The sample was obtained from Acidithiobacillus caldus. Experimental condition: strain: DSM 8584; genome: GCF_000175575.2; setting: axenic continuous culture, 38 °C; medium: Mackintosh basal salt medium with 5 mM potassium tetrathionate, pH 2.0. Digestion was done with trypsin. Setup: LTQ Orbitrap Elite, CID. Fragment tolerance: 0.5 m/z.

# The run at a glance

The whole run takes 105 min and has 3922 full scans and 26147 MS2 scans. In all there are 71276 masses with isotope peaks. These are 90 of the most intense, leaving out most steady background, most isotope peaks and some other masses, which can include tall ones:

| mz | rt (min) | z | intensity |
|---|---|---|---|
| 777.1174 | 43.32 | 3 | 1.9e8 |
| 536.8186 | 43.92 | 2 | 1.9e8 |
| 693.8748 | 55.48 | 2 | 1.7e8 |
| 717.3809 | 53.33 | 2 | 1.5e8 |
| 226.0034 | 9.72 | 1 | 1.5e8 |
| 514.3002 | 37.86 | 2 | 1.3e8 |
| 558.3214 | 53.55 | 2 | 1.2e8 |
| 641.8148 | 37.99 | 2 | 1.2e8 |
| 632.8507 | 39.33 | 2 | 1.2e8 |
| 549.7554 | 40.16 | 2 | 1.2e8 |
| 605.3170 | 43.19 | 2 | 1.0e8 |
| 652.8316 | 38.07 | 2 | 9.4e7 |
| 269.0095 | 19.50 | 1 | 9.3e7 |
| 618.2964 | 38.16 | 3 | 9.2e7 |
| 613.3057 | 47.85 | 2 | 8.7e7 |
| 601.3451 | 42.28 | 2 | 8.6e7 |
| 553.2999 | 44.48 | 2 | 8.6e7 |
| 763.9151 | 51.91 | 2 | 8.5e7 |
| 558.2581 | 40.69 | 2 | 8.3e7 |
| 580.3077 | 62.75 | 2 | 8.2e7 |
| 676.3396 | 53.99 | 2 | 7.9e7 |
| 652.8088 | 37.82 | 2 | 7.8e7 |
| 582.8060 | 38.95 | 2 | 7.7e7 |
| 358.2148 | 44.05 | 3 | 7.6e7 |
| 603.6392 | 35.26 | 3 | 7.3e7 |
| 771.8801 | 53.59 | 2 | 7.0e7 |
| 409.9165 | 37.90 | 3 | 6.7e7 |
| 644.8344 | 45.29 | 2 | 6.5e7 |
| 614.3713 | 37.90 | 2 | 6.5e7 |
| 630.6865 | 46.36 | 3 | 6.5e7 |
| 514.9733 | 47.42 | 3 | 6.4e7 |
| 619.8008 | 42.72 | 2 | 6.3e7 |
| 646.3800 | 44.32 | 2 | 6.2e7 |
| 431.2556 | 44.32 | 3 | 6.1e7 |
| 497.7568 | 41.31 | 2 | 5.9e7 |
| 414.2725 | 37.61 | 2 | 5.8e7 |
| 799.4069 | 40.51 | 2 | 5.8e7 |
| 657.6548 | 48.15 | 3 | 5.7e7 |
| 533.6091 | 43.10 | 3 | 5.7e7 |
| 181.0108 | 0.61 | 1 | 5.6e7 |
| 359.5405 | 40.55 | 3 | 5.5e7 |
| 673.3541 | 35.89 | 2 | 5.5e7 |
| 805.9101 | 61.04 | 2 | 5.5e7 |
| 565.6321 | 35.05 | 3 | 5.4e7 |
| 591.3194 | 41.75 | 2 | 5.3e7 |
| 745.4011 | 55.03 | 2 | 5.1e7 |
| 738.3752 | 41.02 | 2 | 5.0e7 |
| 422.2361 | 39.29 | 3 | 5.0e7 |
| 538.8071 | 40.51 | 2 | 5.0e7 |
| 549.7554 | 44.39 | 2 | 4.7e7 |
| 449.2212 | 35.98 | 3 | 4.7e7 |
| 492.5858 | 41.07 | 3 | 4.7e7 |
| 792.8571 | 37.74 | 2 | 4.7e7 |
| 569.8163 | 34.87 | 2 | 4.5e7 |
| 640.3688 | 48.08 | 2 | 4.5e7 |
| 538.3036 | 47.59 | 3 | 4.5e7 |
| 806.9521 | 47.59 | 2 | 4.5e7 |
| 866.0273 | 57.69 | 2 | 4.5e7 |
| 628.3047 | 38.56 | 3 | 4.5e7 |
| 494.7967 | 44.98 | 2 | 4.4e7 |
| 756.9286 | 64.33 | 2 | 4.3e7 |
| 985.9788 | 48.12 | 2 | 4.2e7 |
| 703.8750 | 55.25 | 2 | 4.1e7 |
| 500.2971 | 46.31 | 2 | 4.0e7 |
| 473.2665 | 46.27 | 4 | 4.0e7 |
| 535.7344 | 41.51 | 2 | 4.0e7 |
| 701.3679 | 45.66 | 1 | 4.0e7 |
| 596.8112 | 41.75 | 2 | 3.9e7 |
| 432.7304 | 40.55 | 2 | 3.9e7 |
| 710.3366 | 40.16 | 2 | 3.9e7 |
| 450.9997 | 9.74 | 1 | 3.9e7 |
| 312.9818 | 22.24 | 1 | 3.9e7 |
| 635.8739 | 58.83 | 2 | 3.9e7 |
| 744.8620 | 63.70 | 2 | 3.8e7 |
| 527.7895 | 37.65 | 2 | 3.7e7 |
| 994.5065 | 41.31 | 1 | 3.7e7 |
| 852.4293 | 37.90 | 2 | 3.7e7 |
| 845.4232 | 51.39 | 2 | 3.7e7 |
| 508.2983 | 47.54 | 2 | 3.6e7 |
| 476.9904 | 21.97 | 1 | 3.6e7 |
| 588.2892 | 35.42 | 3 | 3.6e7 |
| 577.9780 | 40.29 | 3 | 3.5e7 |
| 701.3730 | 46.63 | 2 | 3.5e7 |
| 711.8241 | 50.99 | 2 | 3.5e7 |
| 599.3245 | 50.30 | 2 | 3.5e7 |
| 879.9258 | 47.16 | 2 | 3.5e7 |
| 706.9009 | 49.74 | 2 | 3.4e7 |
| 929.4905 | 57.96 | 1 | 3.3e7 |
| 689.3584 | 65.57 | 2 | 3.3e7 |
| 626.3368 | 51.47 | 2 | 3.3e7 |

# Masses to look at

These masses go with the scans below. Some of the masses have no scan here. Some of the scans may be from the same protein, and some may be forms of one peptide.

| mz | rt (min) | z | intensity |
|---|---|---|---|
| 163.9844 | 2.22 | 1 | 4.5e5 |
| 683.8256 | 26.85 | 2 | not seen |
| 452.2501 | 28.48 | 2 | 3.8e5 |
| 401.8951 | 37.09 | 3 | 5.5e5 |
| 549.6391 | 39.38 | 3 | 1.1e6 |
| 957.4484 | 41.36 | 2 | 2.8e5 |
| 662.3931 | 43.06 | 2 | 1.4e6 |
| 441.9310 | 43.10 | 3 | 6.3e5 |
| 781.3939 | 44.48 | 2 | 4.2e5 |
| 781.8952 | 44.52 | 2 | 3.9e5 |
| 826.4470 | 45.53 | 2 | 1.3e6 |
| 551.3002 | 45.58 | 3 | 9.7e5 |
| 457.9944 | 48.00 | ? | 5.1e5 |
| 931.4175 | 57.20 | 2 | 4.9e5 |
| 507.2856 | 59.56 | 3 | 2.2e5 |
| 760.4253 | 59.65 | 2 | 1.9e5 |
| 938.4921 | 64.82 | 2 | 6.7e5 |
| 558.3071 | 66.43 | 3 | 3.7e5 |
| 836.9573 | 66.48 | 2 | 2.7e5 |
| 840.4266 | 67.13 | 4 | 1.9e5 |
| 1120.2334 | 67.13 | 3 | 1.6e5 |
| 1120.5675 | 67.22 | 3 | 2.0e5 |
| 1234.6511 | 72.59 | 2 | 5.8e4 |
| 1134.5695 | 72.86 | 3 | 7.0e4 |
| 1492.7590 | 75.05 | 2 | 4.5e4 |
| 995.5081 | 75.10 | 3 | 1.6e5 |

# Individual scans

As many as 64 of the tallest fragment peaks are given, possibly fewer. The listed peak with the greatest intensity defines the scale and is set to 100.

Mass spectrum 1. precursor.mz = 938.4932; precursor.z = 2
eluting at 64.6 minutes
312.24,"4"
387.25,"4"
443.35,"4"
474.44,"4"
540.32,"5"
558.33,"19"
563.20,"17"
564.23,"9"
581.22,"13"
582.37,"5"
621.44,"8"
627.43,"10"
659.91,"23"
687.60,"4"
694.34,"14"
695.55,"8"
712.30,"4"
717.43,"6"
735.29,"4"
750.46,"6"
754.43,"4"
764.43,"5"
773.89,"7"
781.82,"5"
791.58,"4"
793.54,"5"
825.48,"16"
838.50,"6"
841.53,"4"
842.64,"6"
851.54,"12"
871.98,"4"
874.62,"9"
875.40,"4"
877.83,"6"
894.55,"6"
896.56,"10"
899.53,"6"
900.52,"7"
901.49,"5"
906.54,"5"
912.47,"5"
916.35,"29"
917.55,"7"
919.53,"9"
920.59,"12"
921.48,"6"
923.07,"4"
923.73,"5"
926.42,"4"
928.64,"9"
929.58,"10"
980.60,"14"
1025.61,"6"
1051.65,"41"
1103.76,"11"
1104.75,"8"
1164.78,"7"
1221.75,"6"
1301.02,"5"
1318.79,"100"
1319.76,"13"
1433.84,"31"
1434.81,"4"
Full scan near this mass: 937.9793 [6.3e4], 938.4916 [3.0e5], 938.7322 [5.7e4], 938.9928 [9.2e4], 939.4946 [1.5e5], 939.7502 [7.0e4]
Peptide: VTEIDPGLAETEFSLVR
Posterior probability: 99%
Not ruled out: none close
Fragment ions:
b3-H2O 312.24
y3 387.25
b4 443.35
y4 474.44
b5-H2O 540.32
b5 558.33
y5 621.44
a6 627.43
y12²⁺ 659.91
b7-H2O 694.34
b7 712.30
y13²⁺ 717.43
y6 750.46
b8 825.48
y15²⁺ 838.50
y7 851.54
b9 896.56
prec-H2O²⁺ 929.58
y8 980.60
b10 1025.61
y9 1051.65
y10 1164.78
y11 1221.75
y12 1318.79
y12 M+1 1319.76
y13 1433.84
y13 M+1 1434.81

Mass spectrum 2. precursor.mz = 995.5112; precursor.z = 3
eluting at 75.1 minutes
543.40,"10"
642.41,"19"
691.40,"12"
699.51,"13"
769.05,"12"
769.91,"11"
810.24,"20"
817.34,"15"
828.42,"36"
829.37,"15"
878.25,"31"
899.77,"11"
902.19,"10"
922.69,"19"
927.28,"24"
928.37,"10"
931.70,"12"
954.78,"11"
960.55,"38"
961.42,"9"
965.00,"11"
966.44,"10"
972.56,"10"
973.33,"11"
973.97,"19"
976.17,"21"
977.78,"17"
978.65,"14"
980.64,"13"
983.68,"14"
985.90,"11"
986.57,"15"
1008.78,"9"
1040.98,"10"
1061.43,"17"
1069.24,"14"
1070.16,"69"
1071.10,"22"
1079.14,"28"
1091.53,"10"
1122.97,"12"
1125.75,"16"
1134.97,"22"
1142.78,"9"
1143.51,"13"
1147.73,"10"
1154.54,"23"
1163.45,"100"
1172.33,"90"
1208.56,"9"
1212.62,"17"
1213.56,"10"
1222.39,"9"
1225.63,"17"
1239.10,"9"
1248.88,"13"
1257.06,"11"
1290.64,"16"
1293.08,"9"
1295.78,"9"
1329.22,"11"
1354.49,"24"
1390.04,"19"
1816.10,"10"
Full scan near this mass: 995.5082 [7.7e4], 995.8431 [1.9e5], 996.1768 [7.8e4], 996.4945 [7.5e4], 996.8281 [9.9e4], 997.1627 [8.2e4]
Peptide: TADIAAVGEPVVGTQAMGEAVAAALREQATS
Posterior probability: 90%
Not ruled out: none close
Fragment ions:
b6 543.40
b7 642.41
y6 691.40
b8 699.51
b9 828.42
b9 M+1 829.37
b19²⁺ 899.77
y19²⁺ 931.70
y22-H2O²⁺ 1070.16
y22²⁺ 1079.14
b24²⁺ 1091.53
y23²⁺ 1143.51
b25²⁺ 1147.73
y24²⁺ 1172.33
b26²⁺ 1225.63
y26²⁺ 1257.06
b27²⁺ 1290.64
y27²⁺ 1293.08
b28²⁺ 1354.49
b29²⁺ 1390.04

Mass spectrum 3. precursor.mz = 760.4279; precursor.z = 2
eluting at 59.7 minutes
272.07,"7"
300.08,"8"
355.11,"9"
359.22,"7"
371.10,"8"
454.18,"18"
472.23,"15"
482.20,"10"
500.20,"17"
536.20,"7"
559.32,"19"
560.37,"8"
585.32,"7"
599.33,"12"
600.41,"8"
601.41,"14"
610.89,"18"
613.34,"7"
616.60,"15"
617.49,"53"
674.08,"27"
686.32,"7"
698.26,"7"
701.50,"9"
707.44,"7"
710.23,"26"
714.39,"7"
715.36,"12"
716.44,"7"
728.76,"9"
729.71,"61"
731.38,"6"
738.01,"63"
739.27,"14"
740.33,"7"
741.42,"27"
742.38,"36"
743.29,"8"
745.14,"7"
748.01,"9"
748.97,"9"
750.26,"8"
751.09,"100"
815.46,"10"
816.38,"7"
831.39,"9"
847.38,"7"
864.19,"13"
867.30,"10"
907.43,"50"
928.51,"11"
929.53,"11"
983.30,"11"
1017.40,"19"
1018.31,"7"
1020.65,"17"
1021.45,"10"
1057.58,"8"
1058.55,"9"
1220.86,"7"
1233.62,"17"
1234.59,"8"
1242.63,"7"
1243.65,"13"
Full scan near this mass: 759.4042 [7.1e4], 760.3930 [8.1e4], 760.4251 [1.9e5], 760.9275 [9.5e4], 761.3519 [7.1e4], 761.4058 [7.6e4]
Peptide: WILSLPAHVNVDR
Posterior probability: 98%
Not ruled out: none close
Fragment ions:
b2 300.08
y3-H2O 371.10
y8²⁺ 454.18
a4 472.23
b4-H2O 482.20
b4 500.20
y11²⁺ 610.89
b5 613.34
b6 710.23
y6 739.27
y6 M+1 740.33
prec-H2O²⁺ 751.09
y8 907.43
b9 1017.40
b9 M+1 1018.31
y9 1020.65

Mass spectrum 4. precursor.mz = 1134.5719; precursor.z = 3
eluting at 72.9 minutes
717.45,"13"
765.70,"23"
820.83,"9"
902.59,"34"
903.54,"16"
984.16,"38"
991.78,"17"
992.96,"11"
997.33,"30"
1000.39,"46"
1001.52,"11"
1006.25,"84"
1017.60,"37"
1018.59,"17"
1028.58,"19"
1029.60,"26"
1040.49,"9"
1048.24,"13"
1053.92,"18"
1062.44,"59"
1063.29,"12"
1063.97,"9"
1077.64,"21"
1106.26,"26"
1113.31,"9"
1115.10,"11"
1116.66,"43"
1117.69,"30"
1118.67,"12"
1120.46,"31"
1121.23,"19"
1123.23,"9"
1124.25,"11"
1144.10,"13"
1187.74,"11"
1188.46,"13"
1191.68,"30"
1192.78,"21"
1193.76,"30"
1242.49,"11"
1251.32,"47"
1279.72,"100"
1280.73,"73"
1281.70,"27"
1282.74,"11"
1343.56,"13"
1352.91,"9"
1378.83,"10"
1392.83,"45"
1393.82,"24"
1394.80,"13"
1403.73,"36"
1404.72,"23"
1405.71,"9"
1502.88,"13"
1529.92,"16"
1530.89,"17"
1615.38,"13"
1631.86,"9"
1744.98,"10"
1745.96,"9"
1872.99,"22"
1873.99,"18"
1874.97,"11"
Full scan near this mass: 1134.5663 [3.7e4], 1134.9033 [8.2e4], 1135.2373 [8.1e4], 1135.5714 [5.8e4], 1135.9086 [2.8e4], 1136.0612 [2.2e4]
Peptide: [Carbamyl]-EVVTEVGRDYPDVELQHLYVDNAAMQLVR
Posterior probability: 45%
Not ruled out: none close
Fragment ions:
y6 717.45
y13²⁺ 765.70
y8 902.59
y8 M+1 903.54
y17²⁺ 1000.39
y9 1017.60
y9 M+1 1018.59
b9 1028.58
b18²⁺ 1062.44
y28³⁺ 1077.64
y19²⁺ 1106.26
y10 1116.66
y10 M+1 1117.69
y20²⁺ 1187.74
b10 1191.68
b10 M+1 1192.78
y11 1279.72
y11 M+1 1280.73
b24²⁺ 1378.83
y12 1392.83
y12 M+1 1393.82
b12 1403.73
b12 M+1 1404.72
b13 1502.88
y13 1529.92
y13 M+1 1530.89
y28²⁺ 1615.38
b14 1631.86
b15 1744.98
b15 M+1 1745.96
b16 1872.99
b16 M+1 1873.99

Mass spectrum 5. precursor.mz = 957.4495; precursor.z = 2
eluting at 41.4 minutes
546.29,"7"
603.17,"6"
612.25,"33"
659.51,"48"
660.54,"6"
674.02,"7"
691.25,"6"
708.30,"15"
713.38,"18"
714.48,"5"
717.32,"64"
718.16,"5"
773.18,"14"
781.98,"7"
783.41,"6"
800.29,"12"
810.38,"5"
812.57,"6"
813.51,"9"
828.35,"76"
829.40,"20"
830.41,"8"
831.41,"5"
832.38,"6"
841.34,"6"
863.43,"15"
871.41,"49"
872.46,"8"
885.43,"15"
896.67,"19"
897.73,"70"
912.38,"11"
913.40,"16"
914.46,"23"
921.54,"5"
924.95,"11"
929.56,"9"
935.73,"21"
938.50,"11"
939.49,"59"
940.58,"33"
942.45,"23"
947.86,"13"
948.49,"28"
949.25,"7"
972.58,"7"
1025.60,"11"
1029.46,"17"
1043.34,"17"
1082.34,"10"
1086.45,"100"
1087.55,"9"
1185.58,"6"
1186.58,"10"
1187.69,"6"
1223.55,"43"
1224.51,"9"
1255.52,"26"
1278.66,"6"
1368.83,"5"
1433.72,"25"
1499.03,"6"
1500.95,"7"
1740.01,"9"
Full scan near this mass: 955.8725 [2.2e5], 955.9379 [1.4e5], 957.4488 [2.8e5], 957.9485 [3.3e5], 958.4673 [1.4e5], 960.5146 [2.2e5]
Peptide: GMYEPIHGSAPDIAGQDR
Posterior probability: 99%
Not ruled out: none close
Fragment ions:
y5 546.29
y12²⁺ 612.25
y6 659.51
y6 M+1 660.54
b6 691.25
y14-H2O²⁺ 708.30
y14²⁺ 717.32
y15²⁺ 781.98
a7 800.29
b7-H2O 810.38
b7 828.35
b7 M+1 829.40
y16²⁺ 863.43
y8 871.41
y8 M+1 872.46
b8 885.43
y9 942.45
prec-H2O²⁺ 948.49
b9 972.58
y10 1029.46
b10 1043.34
y11 1086.45
y11 M+1 1087.55
y12 1223.55
y12 M+1 1224.51
b12 1255.52
y14 1433.72

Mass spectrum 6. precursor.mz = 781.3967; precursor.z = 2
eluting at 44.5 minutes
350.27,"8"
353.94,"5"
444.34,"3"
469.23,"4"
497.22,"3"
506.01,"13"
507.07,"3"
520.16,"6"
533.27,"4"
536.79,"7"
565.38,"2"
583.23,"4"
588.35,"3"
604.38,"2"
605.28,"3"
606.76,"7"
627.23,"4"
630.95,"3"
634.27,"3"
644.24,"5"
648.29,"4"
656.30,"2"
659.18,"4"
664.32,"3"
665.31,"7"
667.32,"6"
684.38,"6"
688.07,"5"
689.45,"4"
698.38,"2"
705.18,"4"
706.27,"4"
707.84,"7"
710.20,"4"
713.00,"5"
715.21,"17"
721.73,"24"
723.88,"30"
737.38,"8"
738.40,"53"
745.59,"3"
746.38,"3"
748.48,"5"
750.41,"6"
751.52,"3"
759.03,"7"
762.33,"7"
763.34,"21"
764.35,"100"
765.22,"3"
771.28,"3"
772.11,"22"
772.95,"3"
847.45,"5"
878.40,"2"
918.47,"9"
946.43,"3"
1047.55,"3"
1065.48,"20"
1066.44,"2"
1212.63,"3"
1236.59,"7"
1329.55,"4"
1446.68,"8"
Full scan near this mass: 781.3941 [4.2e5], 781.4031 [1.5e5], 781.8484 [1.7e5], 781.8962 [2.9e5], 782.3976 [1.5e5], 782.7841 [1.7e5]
Peptide: SEEANIAYTKEPLP
Posterior probability: 99%
Not ruled out: none close
Fragment ions:
y5-H2O 565.38
y5 583.23
b6-NH3 627.23
b6 644.24
y6 684.38
b7-NH3 698.38
b7 715.21
b13²⁺ 723.88
prec-H2O²⁺ 772.11
y7 847.45
b8 878.40
y8 918.47
b11 1236.59
b13 1446.68

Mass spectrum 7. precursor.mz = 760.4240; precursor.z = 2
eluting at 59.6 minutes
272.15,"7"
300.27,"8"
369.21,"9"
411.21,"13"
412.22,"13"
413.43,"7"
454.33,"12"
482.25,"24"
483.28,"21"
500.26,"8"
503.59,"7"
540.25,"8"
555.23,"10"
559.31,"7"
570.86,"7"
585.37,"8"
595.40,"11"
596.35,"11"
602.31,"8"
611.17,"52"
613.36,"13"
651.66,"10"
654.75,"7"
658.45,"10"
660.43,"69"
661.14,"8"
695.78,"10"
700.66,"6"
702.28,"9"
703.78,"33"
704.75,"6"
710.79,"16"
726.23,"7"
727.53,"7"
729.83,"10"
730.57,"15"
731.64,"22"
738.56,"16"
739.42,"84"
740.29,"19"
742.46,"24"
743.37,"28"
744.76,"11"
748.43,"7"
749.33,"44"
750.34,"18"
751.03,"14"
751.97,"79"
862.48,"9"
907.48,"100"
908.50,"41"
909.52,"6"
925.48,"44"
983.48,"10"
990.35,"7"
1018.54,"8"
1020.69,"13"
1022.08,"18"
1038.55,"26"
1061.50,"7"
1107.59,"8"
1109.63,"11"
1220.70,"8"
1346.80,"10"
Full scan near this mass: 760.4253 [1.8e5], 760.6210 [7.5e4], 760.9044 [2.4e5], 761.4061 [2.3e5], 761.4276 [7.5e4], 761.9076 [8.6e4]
Same precursor as scan 3 and at about the same time. Shared peaks include that scan's b2, b4, b5, y6, y8, y8²⁺, y9 and y11²⁺.
Peptide: WILSLPAHVNVDR
Posterior probability: 99%
Not ruled out: none close
Fragment ions:
b2 300.27
y8²⁺ 454.33
b4-H2O 482.25
b4 500.26
a5 or y5-NH3 585.37
b5-H2O 595.40
y5 602.31
y11²⁺ 611.17
b5 613.36
y6 739.42
y6 M+1 740.29
y8 907.48
y8 M+1 908.50
y9 1020.69
y10 1107.59
y11 1220.70

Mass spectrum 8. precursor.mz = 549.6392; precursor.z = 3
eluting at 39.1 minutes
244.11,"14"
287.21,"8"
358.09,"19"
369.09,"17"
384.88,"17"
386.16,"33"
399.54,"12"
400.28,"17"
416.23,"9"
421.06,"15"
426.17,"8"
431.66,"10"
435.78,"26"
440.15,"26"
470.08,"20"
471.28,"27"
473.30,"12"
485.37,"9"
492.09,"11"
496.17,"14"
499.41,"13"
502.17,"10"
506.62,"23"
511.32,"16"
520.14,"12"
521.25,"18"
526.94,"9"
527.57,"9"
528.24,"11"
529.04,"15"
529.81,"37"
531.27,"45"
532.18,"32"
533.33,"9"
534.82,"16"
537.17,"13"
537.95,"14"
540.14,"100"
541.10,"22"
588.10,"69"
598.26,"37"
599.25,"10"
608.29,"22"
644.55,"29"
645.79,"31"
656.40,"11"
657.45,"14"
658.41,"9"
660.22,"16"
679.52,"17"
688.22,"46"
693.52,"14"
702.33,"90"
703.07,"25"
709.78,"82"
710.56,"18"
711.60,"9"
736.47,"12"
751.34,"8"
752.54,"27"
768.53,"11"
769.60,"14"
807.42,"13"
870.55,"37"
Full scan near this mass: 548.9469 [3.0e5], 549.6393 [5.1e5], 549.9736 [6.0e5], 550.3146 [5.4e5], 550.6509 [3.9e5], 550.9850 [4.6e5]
Peptide: ERLEQLAAQHGGIPK
Posterior probability: 99%
Not ruled out: none close
Fragment ions:
y2 244.11
b7²⁺ 421.06
y5 471.28
b4-NH3 or b9-H2O²⁺ 511.32
b4 528.24
y6 608.29
b12²⁺ 645.79
b5 656.40
b13²⁺ 702.33
y7 736.47
y8 807.42

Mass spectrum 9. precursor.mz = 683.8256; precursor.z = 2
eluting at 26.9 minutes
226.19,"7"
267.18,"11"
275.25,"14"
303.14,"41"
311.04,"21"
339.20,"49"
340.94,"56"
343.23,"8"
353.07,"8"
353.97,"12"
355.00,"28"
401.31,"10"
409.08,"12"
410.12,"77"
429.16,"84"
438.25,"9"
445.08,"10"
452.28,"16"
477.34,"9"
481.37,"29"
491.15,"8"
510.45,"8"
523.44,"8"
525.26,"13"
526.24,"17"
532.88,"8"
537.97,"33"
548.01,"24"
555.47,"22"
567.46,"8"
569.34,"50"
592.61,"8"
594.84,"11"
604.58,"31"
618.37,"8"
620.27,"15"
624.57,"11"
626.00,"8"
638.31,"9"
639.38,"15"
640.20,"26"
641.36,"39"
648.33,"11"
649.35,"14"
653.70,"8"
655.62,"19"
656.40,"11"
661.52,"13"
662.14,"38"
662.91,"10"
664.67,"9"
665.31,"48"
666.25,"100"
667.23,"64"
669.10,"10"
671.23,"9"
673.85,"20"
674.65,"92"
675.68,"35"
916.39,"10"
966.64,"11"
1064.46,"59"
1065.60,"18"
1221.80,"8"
Peptide: REDAYGGSLDQR
Posterior probability: 85%
Not ruled out: none close
Fragment ions:
y2 303.14
b3 401.31
prec-H2O²⁺ 674.65
y9 966.64
b10 1064.46
b10 M+1 1065.60

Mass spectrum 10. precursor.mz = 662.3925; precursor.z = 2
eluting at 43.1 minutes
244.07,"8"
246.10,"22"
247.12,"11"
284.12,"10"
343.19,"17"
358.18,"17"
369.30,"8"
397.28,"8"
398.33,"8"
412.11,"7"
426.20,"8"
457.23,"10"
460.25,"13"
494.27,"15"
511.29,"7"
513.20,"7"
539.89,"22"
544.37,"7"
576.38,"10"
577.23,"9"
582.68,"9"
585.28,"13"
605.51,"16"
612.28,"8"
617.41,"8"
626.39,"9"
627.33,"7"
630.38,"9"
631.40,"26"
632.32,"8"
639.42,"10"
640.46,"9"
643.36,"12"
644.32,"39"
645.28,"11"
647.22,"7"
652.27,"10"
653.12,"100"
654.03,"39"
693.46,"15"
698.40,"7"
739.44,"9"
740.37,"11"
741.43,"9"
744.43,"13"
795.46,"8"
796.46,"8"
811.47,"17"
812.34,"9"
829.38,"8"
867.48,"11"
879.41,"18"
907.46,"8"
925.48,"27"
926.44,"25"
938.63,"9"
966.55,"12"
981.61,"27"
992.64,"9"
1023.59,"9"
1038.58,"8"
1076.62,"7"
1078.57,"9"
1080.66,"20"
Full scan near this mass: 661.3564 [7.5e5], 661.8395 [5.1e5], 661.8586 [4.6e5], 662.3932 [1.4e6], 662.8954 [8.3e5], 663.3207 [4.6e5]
Peptide: RADAVLLGAVGGPK
Posterior probability: 99%
Not ruled out: none close
Fragment ions:
y2 244.07
y3-NH3 284.12
b3 343.19
y4 358.18
b4-NH3 397.28
y5 457.23
y6-NH3 511.29
b5 513.20
y7 585.28
b6 626.39
prec-H2O²⁺ 653.12
y8 698.40
b7 739.44
b8 796.46
y9 811.47
y9 M+1 812.34
b9 867.48
b10 966.55
y11 981.61
b11 1023.59
y12-H2O 1078.57
b12 1080.66

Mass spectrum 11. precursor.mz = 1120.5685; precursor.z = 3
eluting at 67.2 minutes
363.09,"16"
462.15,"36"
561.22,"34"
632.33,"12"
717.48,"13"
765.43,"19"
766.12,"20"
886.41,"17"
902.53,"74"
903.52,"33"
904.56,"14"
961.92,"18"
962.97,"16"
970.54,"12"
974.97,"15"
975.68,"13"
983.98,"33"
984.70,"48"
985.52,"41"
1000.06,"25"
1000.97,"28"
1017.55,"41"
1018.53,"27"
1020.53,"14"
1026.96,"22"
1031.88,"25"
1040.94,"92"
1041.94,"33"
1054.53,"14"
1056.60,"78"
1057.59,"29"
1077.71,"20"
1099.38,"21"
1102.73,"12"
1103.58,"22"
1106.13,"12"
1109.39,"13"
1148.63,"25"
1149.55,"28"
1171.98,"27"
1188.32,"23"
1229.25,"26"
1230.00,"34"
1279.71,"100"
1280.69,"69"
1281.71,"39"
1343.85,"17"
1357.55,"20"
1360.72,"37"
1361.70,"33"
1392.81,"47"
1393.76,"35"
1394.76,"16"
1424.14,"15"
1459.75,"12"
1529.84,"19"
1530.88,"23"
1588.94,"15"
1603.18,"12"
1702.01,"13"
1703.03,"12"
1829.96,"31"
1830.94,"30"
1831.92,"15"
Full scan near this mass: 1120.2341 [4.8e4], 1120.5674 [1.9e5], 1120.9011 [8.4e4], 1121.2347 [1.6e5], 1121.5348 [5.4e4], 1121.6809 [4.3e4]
Peptide: EVVTEVGRDYPDVELQHLYVDNAAMQLVR as its M+1 isotope
Posterior probability: 90%
Not ruled out: none close
Fragment ions:
y6 717.48
y13²⁺ 765.43
y15²⁺ 886.41
y8 902.53
y8 M+1 903.52
b17-H2O²⁺ 974.97
b17²⁺ 983.98
y17²⁺ 1000.06
y9 1017.55
y9 M+1 1018.53
b18²⁺ 1040.94
y19²⁺ 1106.13
b10 1148.63
b20²⁺ 1171.98
b21²⁺ 1229.25
y11 1279.71
y11 M+1 1280.69
b24²⁺ 1357.55
b12 1360.72
b12 M+1 1361.70
y12 1392.81
y12 M+1 1393.76
b13 1459.75
y13 1529.84
b14 1588.94
b15 1702.01
b15 M+1 1703.03
b16 1829.96
b16 M+1 1830.94

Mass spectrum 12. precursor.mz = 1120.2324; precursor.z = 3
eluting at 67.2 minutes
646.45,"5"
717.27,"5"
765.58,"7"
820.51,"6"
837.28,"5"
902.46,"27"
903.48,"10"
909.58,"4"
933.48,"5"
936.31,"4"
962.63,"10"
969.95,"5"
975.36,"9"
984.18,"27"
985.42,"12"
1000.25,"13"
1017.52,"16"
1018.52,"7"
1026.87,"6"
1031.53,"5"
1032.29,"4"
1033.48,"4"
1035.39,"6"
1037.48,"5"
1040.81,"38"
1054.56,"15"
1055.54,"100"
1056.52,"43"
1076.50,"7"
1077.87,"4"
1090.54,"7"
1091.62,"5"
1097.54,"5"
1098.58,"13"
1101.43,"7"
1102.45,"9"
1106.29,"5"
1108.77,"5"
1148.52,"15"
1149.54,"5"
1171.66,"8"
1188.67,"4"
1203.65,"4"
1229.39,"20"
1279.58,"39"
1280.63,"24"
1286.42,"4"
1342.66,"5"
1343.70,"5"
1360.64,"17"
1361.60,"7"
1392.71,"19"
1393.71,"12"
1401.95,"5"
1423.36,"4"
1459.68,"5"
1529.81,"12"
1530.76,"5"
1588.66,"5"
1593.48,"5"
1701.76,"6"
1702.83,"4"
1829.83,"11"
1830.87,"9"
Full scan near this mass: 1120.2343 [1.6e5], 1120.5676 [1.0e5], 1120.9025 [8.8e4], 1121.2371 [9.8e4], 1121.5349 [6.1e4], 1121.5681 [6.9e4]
Peptide: EVVTEVGRDYPDVELQHLYVDNAAMQLVR
Posterior probability: 99%
Not ruled out: none close
Fragment ions:
y5 646.45
y6 717.27
y8 902.46
y8 M+1 903.48
b17-H2O²⁺ or b17-NH3²⁺ 975.36
b17²⁺ 984.18
y17²⁺ 1000.25
y9 1017.52
y9 M+1 1018.52
b18-H2O²⁺ 1031.53
b18²⁺ 1040.81
y10-H2O 1098.58
y19²⁺ 1106.29
b10 1148.52
b10 M+1 1149.54
b20²⁺ 1171.66
b21²⁺ 1229.39
y11 1279.58
y11 M+1 1280.63
b12 1360.64
b12 M+1 1361.60
y12 1392.71
y12 M+1 1393.71
b13 1459.68
y13 1529.81
y13 M+1 1530.76
b14 1588.66
b15 1701.76
b15 M+1 1702.83
b16 1829.83
b16 M+1 1830.87

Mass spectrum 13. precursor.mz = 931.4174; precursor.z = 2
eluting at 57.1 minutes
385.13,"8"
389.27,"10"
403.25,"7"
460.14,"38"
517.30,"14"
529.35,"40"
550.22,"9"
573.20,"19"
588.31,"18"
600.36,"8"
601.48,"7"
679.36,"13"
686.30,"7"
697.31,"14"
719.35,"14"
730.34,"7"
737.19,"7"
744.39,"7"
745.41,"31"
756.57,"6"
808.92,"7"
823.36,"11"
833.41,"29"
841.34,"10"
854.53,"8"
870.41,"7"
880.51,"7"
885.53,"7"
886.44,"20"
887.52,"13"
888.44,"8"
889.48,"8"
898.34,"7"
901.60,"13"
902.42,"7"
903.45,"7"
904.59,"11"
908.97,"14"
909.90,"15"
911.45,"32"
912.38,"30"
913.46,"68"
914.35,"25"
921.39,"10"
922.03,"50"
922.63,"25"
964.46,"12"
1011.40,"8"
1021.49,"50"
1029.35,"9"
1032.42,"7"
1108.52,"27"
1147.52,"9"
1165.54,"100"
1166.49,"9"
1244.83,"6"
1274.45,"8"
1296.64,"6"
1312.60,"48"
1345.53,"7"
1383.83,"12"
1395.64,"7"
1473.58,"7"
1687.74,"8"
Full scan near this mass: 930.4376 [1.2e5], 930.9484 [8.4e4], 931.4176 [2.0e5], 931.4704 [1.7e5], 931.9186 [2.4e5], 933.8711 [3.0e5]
Peptide: FSDEAFGSGMNMAQLTR
Posterior probability: 99%
Not ruled out: none close
Fragment ions:
y3 389.27
y4 517.30
b5 550.22
y5 588.31
b6-H2O 679.36
b6 697.31
y6 719.35
b8-H2O 823.36
y7 833.41
b8 841.34
a9 870.41
b9 898.34
prec-H2O²⁺ 922.03
y8 964.46
b10-H2O 1011.40
y9 1021.49
b10 1029.35
y10 1108.52
y11-H2O 1147.52
y11 1165.54
y11 M+1 1166.49
b12 1274.45
y12 1312.60
b13 1345.53
y13 1383.83
b14 1473.58
b16 1687.74

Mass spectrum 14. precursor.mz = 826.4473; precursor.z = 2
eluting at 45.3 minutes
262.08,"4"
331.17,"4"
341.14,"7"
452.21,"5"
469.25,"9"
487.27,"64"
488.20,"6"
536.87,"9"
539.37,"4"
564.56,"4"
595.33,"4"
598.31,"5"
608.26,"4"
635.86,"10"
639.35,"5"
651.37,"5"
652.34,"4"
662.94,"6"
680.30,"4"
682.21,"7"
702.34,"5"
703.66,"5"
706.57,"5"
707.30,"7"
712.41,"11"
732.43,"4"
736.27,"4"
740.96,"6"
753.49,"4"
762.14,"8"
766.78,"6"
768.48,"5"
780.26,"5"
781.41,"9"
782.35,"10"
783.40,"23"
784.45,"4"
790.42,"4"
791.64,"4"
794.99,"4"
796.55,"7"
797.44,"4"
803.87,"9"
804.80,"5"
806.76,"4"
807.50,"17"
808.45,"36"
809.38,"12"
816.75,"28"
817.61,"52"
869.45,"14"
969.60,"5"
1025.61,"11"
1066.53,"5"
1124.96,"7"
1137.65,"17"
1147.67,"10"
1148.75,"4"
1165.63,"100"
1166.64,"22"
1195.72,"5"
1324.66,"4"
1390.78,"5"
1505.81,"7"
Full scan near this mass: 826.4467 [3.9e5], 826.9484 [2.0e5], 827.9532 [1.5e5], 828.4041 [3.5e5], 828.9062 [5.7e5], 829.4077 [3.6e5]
Peptide: EVVEAVRPWVPQDK
Posterior probability: 99%
Not ruled out: none close
Fragment ions:
y2 262.08
y4-H2O 469.25
y4 487.27
y4 M+1 488.20
y10²⁺ 598.31
y11²⁺ 662.94
y12²⁺ 712.41
y13²⁺ 762.14
b7 783.40
b7 M+1 784.45
prec-H2O²⁺ 817.61
y7 869.45
y8 1025.61
b9 1066.53
a10 1137.65
b10-H2O 1147.67
b10 1165.63
b10 M+1 1166.64
y10 1195.72
y11 1324.66
b12 1390.78

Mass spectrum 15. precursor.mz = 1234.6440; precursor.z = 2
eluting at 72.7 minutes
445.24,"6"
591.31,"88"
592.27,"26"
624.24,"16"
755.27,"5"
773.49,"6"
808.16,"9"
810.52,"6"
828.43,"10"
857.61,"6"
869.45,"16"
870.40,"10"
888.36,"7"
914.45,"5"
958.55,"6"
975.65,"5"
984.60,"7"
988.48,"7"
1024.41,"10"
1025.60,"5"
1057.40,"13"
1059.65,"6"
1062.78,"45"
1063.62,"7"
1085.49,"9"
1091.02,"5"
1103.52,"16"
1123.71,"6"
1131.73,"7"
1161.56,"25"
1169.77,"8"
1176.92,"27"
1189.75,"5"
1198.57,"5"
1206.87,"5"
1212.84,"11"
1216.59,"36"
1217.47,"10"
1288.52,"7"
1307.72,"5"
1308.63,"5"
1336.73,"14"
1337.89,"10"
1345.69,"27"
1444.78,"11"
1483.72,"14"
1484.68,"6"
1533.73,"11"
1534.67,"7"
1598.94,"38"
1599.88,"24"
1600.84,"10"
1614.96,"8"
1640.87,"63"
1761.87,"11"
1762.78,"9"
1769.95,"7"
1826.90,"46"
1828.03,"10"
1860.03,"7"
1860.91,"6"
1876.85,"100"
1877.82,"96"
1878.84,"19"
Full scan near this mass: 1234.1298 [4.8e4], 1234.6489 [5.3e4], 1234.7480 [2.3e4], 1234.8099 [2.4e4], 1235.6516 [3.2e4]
Peptide: TADIAAVGEPVVGTQAMGEAVAAALR
Posterior probability: 90%
Not ruled out: none close
Fragment ions:
b7-H2O 624.24
b9-H2O 810.52
b9 828.43
y9 857.61
y10 988.48
b11 1024.41
b11 M+1 1025.60
y11 1059.65
b12 1123.71
y12-H2O 1169.77
y13 1288.52
y14 1345.69
y15 1444.78
y17 1640.87
y19 1826.90
y19 M+1 1828.03

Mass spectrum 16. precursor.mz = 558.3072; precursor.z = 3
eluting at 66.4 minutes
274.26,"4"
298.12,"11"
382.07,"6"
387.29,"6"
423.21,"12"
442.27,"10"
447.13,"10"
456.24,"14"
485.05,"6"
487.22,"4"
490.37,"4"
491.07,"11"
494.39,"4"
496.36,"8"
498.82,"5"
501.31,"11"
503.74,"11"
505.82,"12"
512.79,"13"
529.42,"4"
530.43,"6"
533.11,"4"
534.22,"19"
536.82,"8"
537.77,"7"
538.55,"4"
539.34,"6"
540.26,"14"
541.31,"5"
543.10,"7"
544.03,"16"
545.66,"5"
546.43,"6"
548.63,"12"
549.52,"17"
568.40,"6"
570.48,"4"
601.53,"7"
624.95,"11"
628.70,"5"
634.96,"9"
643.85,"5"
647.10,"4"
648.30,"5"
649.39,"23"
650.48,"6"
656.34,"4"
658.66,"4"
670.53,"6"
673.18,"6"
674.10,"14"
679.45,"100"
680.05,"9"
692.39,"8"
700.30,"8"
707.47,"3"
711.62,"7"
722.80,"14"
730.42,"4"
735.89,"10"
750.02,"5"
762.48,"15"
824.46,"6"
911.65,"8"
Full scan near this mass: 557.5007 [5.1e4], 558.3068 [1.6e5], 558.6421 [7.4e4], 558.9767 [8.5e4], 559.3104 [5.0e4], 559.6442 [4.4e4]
Peptide: DSIPRQDVLDFLVR
Posterior probability: 99%
Not ruled out: none close
Fragment ions:
y2 274.26
b3-H2O 298.12
y3 387.29
b8²⁺ 456.24
b9-H2O²⁺ 503.74
b9²⁺ 512.79
y4 534.22
y9-H2O²⁺ 544.03
b10²⁺ 570.48
b11-H2O²⁺ 634.96
b11²⁺ 643.85
y5 649.39
y5 M+1 650.48
y11²⁺ 679.45
y12²⁺ 735.89
b13²⁺ 750.02
y6 762.48
b8 911.65

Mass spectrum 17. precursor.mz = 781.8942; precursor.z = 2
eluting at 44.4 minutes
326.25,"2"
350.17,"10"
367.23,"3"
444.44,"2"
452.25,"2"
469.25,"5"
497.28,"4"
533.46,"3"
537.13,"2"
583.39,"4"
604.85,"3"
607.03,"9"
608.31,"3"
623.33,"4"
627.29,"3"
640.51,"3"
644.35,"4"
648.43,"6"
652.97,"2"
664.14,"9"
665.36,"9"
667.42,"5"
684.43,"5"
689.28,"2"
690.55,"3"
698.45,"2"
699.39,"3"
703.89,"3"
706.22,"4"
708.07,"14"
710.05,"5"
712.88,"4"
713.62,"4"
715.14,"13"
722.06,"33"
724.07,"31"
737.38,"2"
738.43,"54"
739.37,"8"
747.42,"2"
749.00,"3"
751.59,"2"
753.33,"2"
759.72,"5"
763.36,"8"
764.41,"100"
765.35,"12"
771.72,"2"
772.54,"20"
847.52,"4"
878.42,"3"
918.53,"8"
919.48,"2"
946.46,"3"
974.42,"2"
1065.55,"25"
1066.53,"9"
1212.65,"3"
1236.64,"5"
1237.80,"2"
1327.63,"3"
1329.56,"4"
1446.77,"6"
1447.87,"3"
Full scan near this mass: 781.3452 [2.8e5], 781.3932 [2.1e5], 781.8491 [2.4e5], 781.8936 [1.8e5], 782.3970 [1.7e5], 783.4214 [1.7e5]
Peptide: SEEANIAYTKEPLP as its M+1 isotope
Posterior probability: 99%
Not ruled out: none close
Fragment ions:
y3 326.25
y5 583.39
b6-NH3 627.29
b6 644.35
y6 684.43
b13²⁺ 724.07
prec-H2O²⁺ 772.54
y7 847.52
b8 878.42
y8 918.53
y8 M+1 919.48
b11 1236.64
b11 M+1 1237.80
y12-H2O 1327.63
b13 1446.77
b13 M+1 1447.87

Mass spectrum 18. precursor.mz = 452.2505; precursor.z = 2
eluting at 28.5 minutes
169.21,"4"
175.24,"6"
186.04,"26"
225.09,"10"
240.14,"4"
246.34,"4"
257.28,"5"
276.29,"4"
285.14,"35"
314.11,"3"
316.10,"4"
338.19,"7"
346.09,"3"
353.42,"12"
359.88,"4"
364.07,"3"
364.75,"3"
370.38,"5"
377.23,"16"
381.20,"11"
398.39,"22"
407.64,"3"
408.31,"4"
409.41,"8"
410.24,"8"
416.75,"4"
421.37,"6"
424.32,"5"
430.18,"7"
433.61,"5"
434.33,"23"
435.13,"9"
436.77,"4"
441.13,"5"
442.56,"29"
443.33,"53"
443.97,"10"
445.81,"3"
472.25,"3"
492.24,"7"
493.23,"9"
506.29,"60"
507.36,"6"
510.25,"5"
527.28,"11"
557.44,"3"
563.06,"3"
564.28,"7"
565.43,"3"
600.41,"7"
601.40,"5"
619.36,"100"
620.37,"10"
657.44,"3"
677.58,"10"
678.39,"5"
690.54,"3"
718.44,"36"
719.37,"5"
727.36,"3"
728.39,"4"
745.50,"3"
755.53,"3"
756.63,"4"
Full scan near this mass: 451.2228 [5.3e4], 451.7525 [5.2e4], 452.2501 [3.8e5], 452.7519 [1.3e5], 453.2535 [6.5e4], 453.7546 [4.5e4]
Peptide: ANVLETTR
Posterior probability: 99%
Not ruled out: none close
Fragment ions:
y1 175.24
b2 186.04
y2 276.29
b3 285.14
y3 377.23
b4-NH3 381.20
b4 398.39
prec-H2O²⁺ 443.33
y4 506.29
y4 M+1 507.36
b5-NH3 510.25
b5 527.28
y5 619.36
y5 M+1 620.37
y6 718.44
y6 M+1 719.37

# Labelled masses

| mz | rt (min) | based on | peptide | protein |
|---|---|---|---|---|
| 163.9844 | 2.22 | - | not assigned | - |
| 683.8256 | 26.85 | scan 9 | REDAYGGSLDQR | NADH-dependent flavin oxidoreductase (A0A1E7YK45) |
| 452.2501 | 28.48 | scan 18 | ANVLETTR | leuB |
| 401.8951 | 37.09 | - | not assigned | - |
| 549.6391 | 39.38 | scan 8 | ERLEQLAAQHGGIPK | SDR family oxidoreductase (A0A1E7Z072) |
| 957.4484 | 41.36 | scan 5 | GMYEPIHGSAPDIAGQDR | leuB |
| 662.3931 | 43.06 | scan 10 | RADAVLLGAVGGPK | leuB |
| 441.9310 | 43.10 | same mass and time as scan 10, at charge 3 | RADAVLLGAVGGPK | leuB |
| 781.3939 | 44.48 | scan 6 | SEEANIAYTKEPLP | NADH-dependent flavin oxidoreductase (A0A1E7YK45) |
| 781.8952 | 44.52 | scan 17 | SEEANIAYTKEPLP as its M+1 isotope | NADH-dependent flavin oxidoreductase (A0A1E7YK45) |
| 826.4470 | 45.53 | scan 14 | EVVEAVRPWVPQDK | NADH-dependent flavin oxidoreductase (A0A1E7YK45) |
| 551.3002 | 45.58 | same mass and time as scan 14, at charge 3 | EVVEAVRPWVPQDK | NADH-dependent flavin oxidoreductase (A0A1E7YK45) |
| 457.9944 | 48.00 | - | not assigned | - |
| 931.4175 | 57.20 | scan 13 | FSDEAFGSGMNMAQLTR | NADH-dependent flavin oxidoreductase (A0A1E7YK45) |
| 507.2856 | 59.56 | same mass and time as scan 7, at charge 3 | WILSLPAHVNVDR | SDR family oxidoreductase (A0A1E7Z072) |
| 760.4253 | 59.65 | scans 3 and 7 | WILSLPAHVNVDR | SDR family oxidoreductase (A0A1E7Z072) |
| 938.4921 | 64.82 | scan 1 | VTEIDPGLAETEFSLVR | SDR family oxidoreductase (A0A1E7Z072) |
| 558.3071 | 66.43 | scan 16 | DSIPRQDVLDFLVR | NADH-dependent flavin oxidoreductase (A0A1E7YK45) |
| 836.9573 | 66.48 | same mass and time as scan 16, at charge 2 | DSIPRQDVLDFLVR | NADH-dependent flavin oxidoreductase (A0A1E7YK45) |
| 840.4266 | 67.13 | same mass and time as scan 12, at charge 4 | EVVTEVGRDYPDVELQHLYVDNAAMQLVR | leuB |
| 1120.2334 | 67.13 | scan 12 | EVVTEVGRDYPDVELQHLYVDNAAMQLVR | leuB |
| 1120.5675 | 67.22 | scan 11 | EVVTEVGRDYPDVELQHLYVDNAAMQLVR as its M+1 isotope | leuB |
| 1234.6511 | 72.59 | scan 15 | TADIAAVGEPVVGTQAMGEAVAAALR | leuB |
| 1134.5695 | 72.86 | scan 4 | [Carbamyl]-EVVTEVGRDYPDVELQHLYVDNAAMQLVR (only a guess) | leuB, if the peptide is right |
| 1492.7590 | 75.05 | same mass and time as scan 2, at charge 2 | TADIAAVGEPVVGTQAMGEAVAAALREQATS | leuB |
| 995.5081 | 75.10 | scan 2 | TADIAAVGEPVVGTQAMGEAVAAALREQATS | leuB |

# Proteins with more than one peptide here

- Scans 1, 3, 7 and 8: 3 peptides of SDR family oxidoreductase (BAE27_10410, A0A1E7Z072). These scans cover residues 41-55, 173-189 and 218-230 of its 249 residues.
- Scans 2, 5, 10, 11, 12, 15 and 18: 6 peptides of 3-isopropylmalate dehydrogenase (leuB, A0A1E7YRG8). These scans cover residues 64-77, 191-198, 202-230, 272-289 and 330-360 of its 360 residues. Scan 4 may belong here too.
- Scans 6, 9, 13, 14, 16 and 17: 5 peptides of NADH-dependent flavin oxidoreductase (BAE27_12665, A0A1E7YK45). These scans cover residues 41-54, 201-212, 218-231, 278-294 and 350-363 of its 363 residues.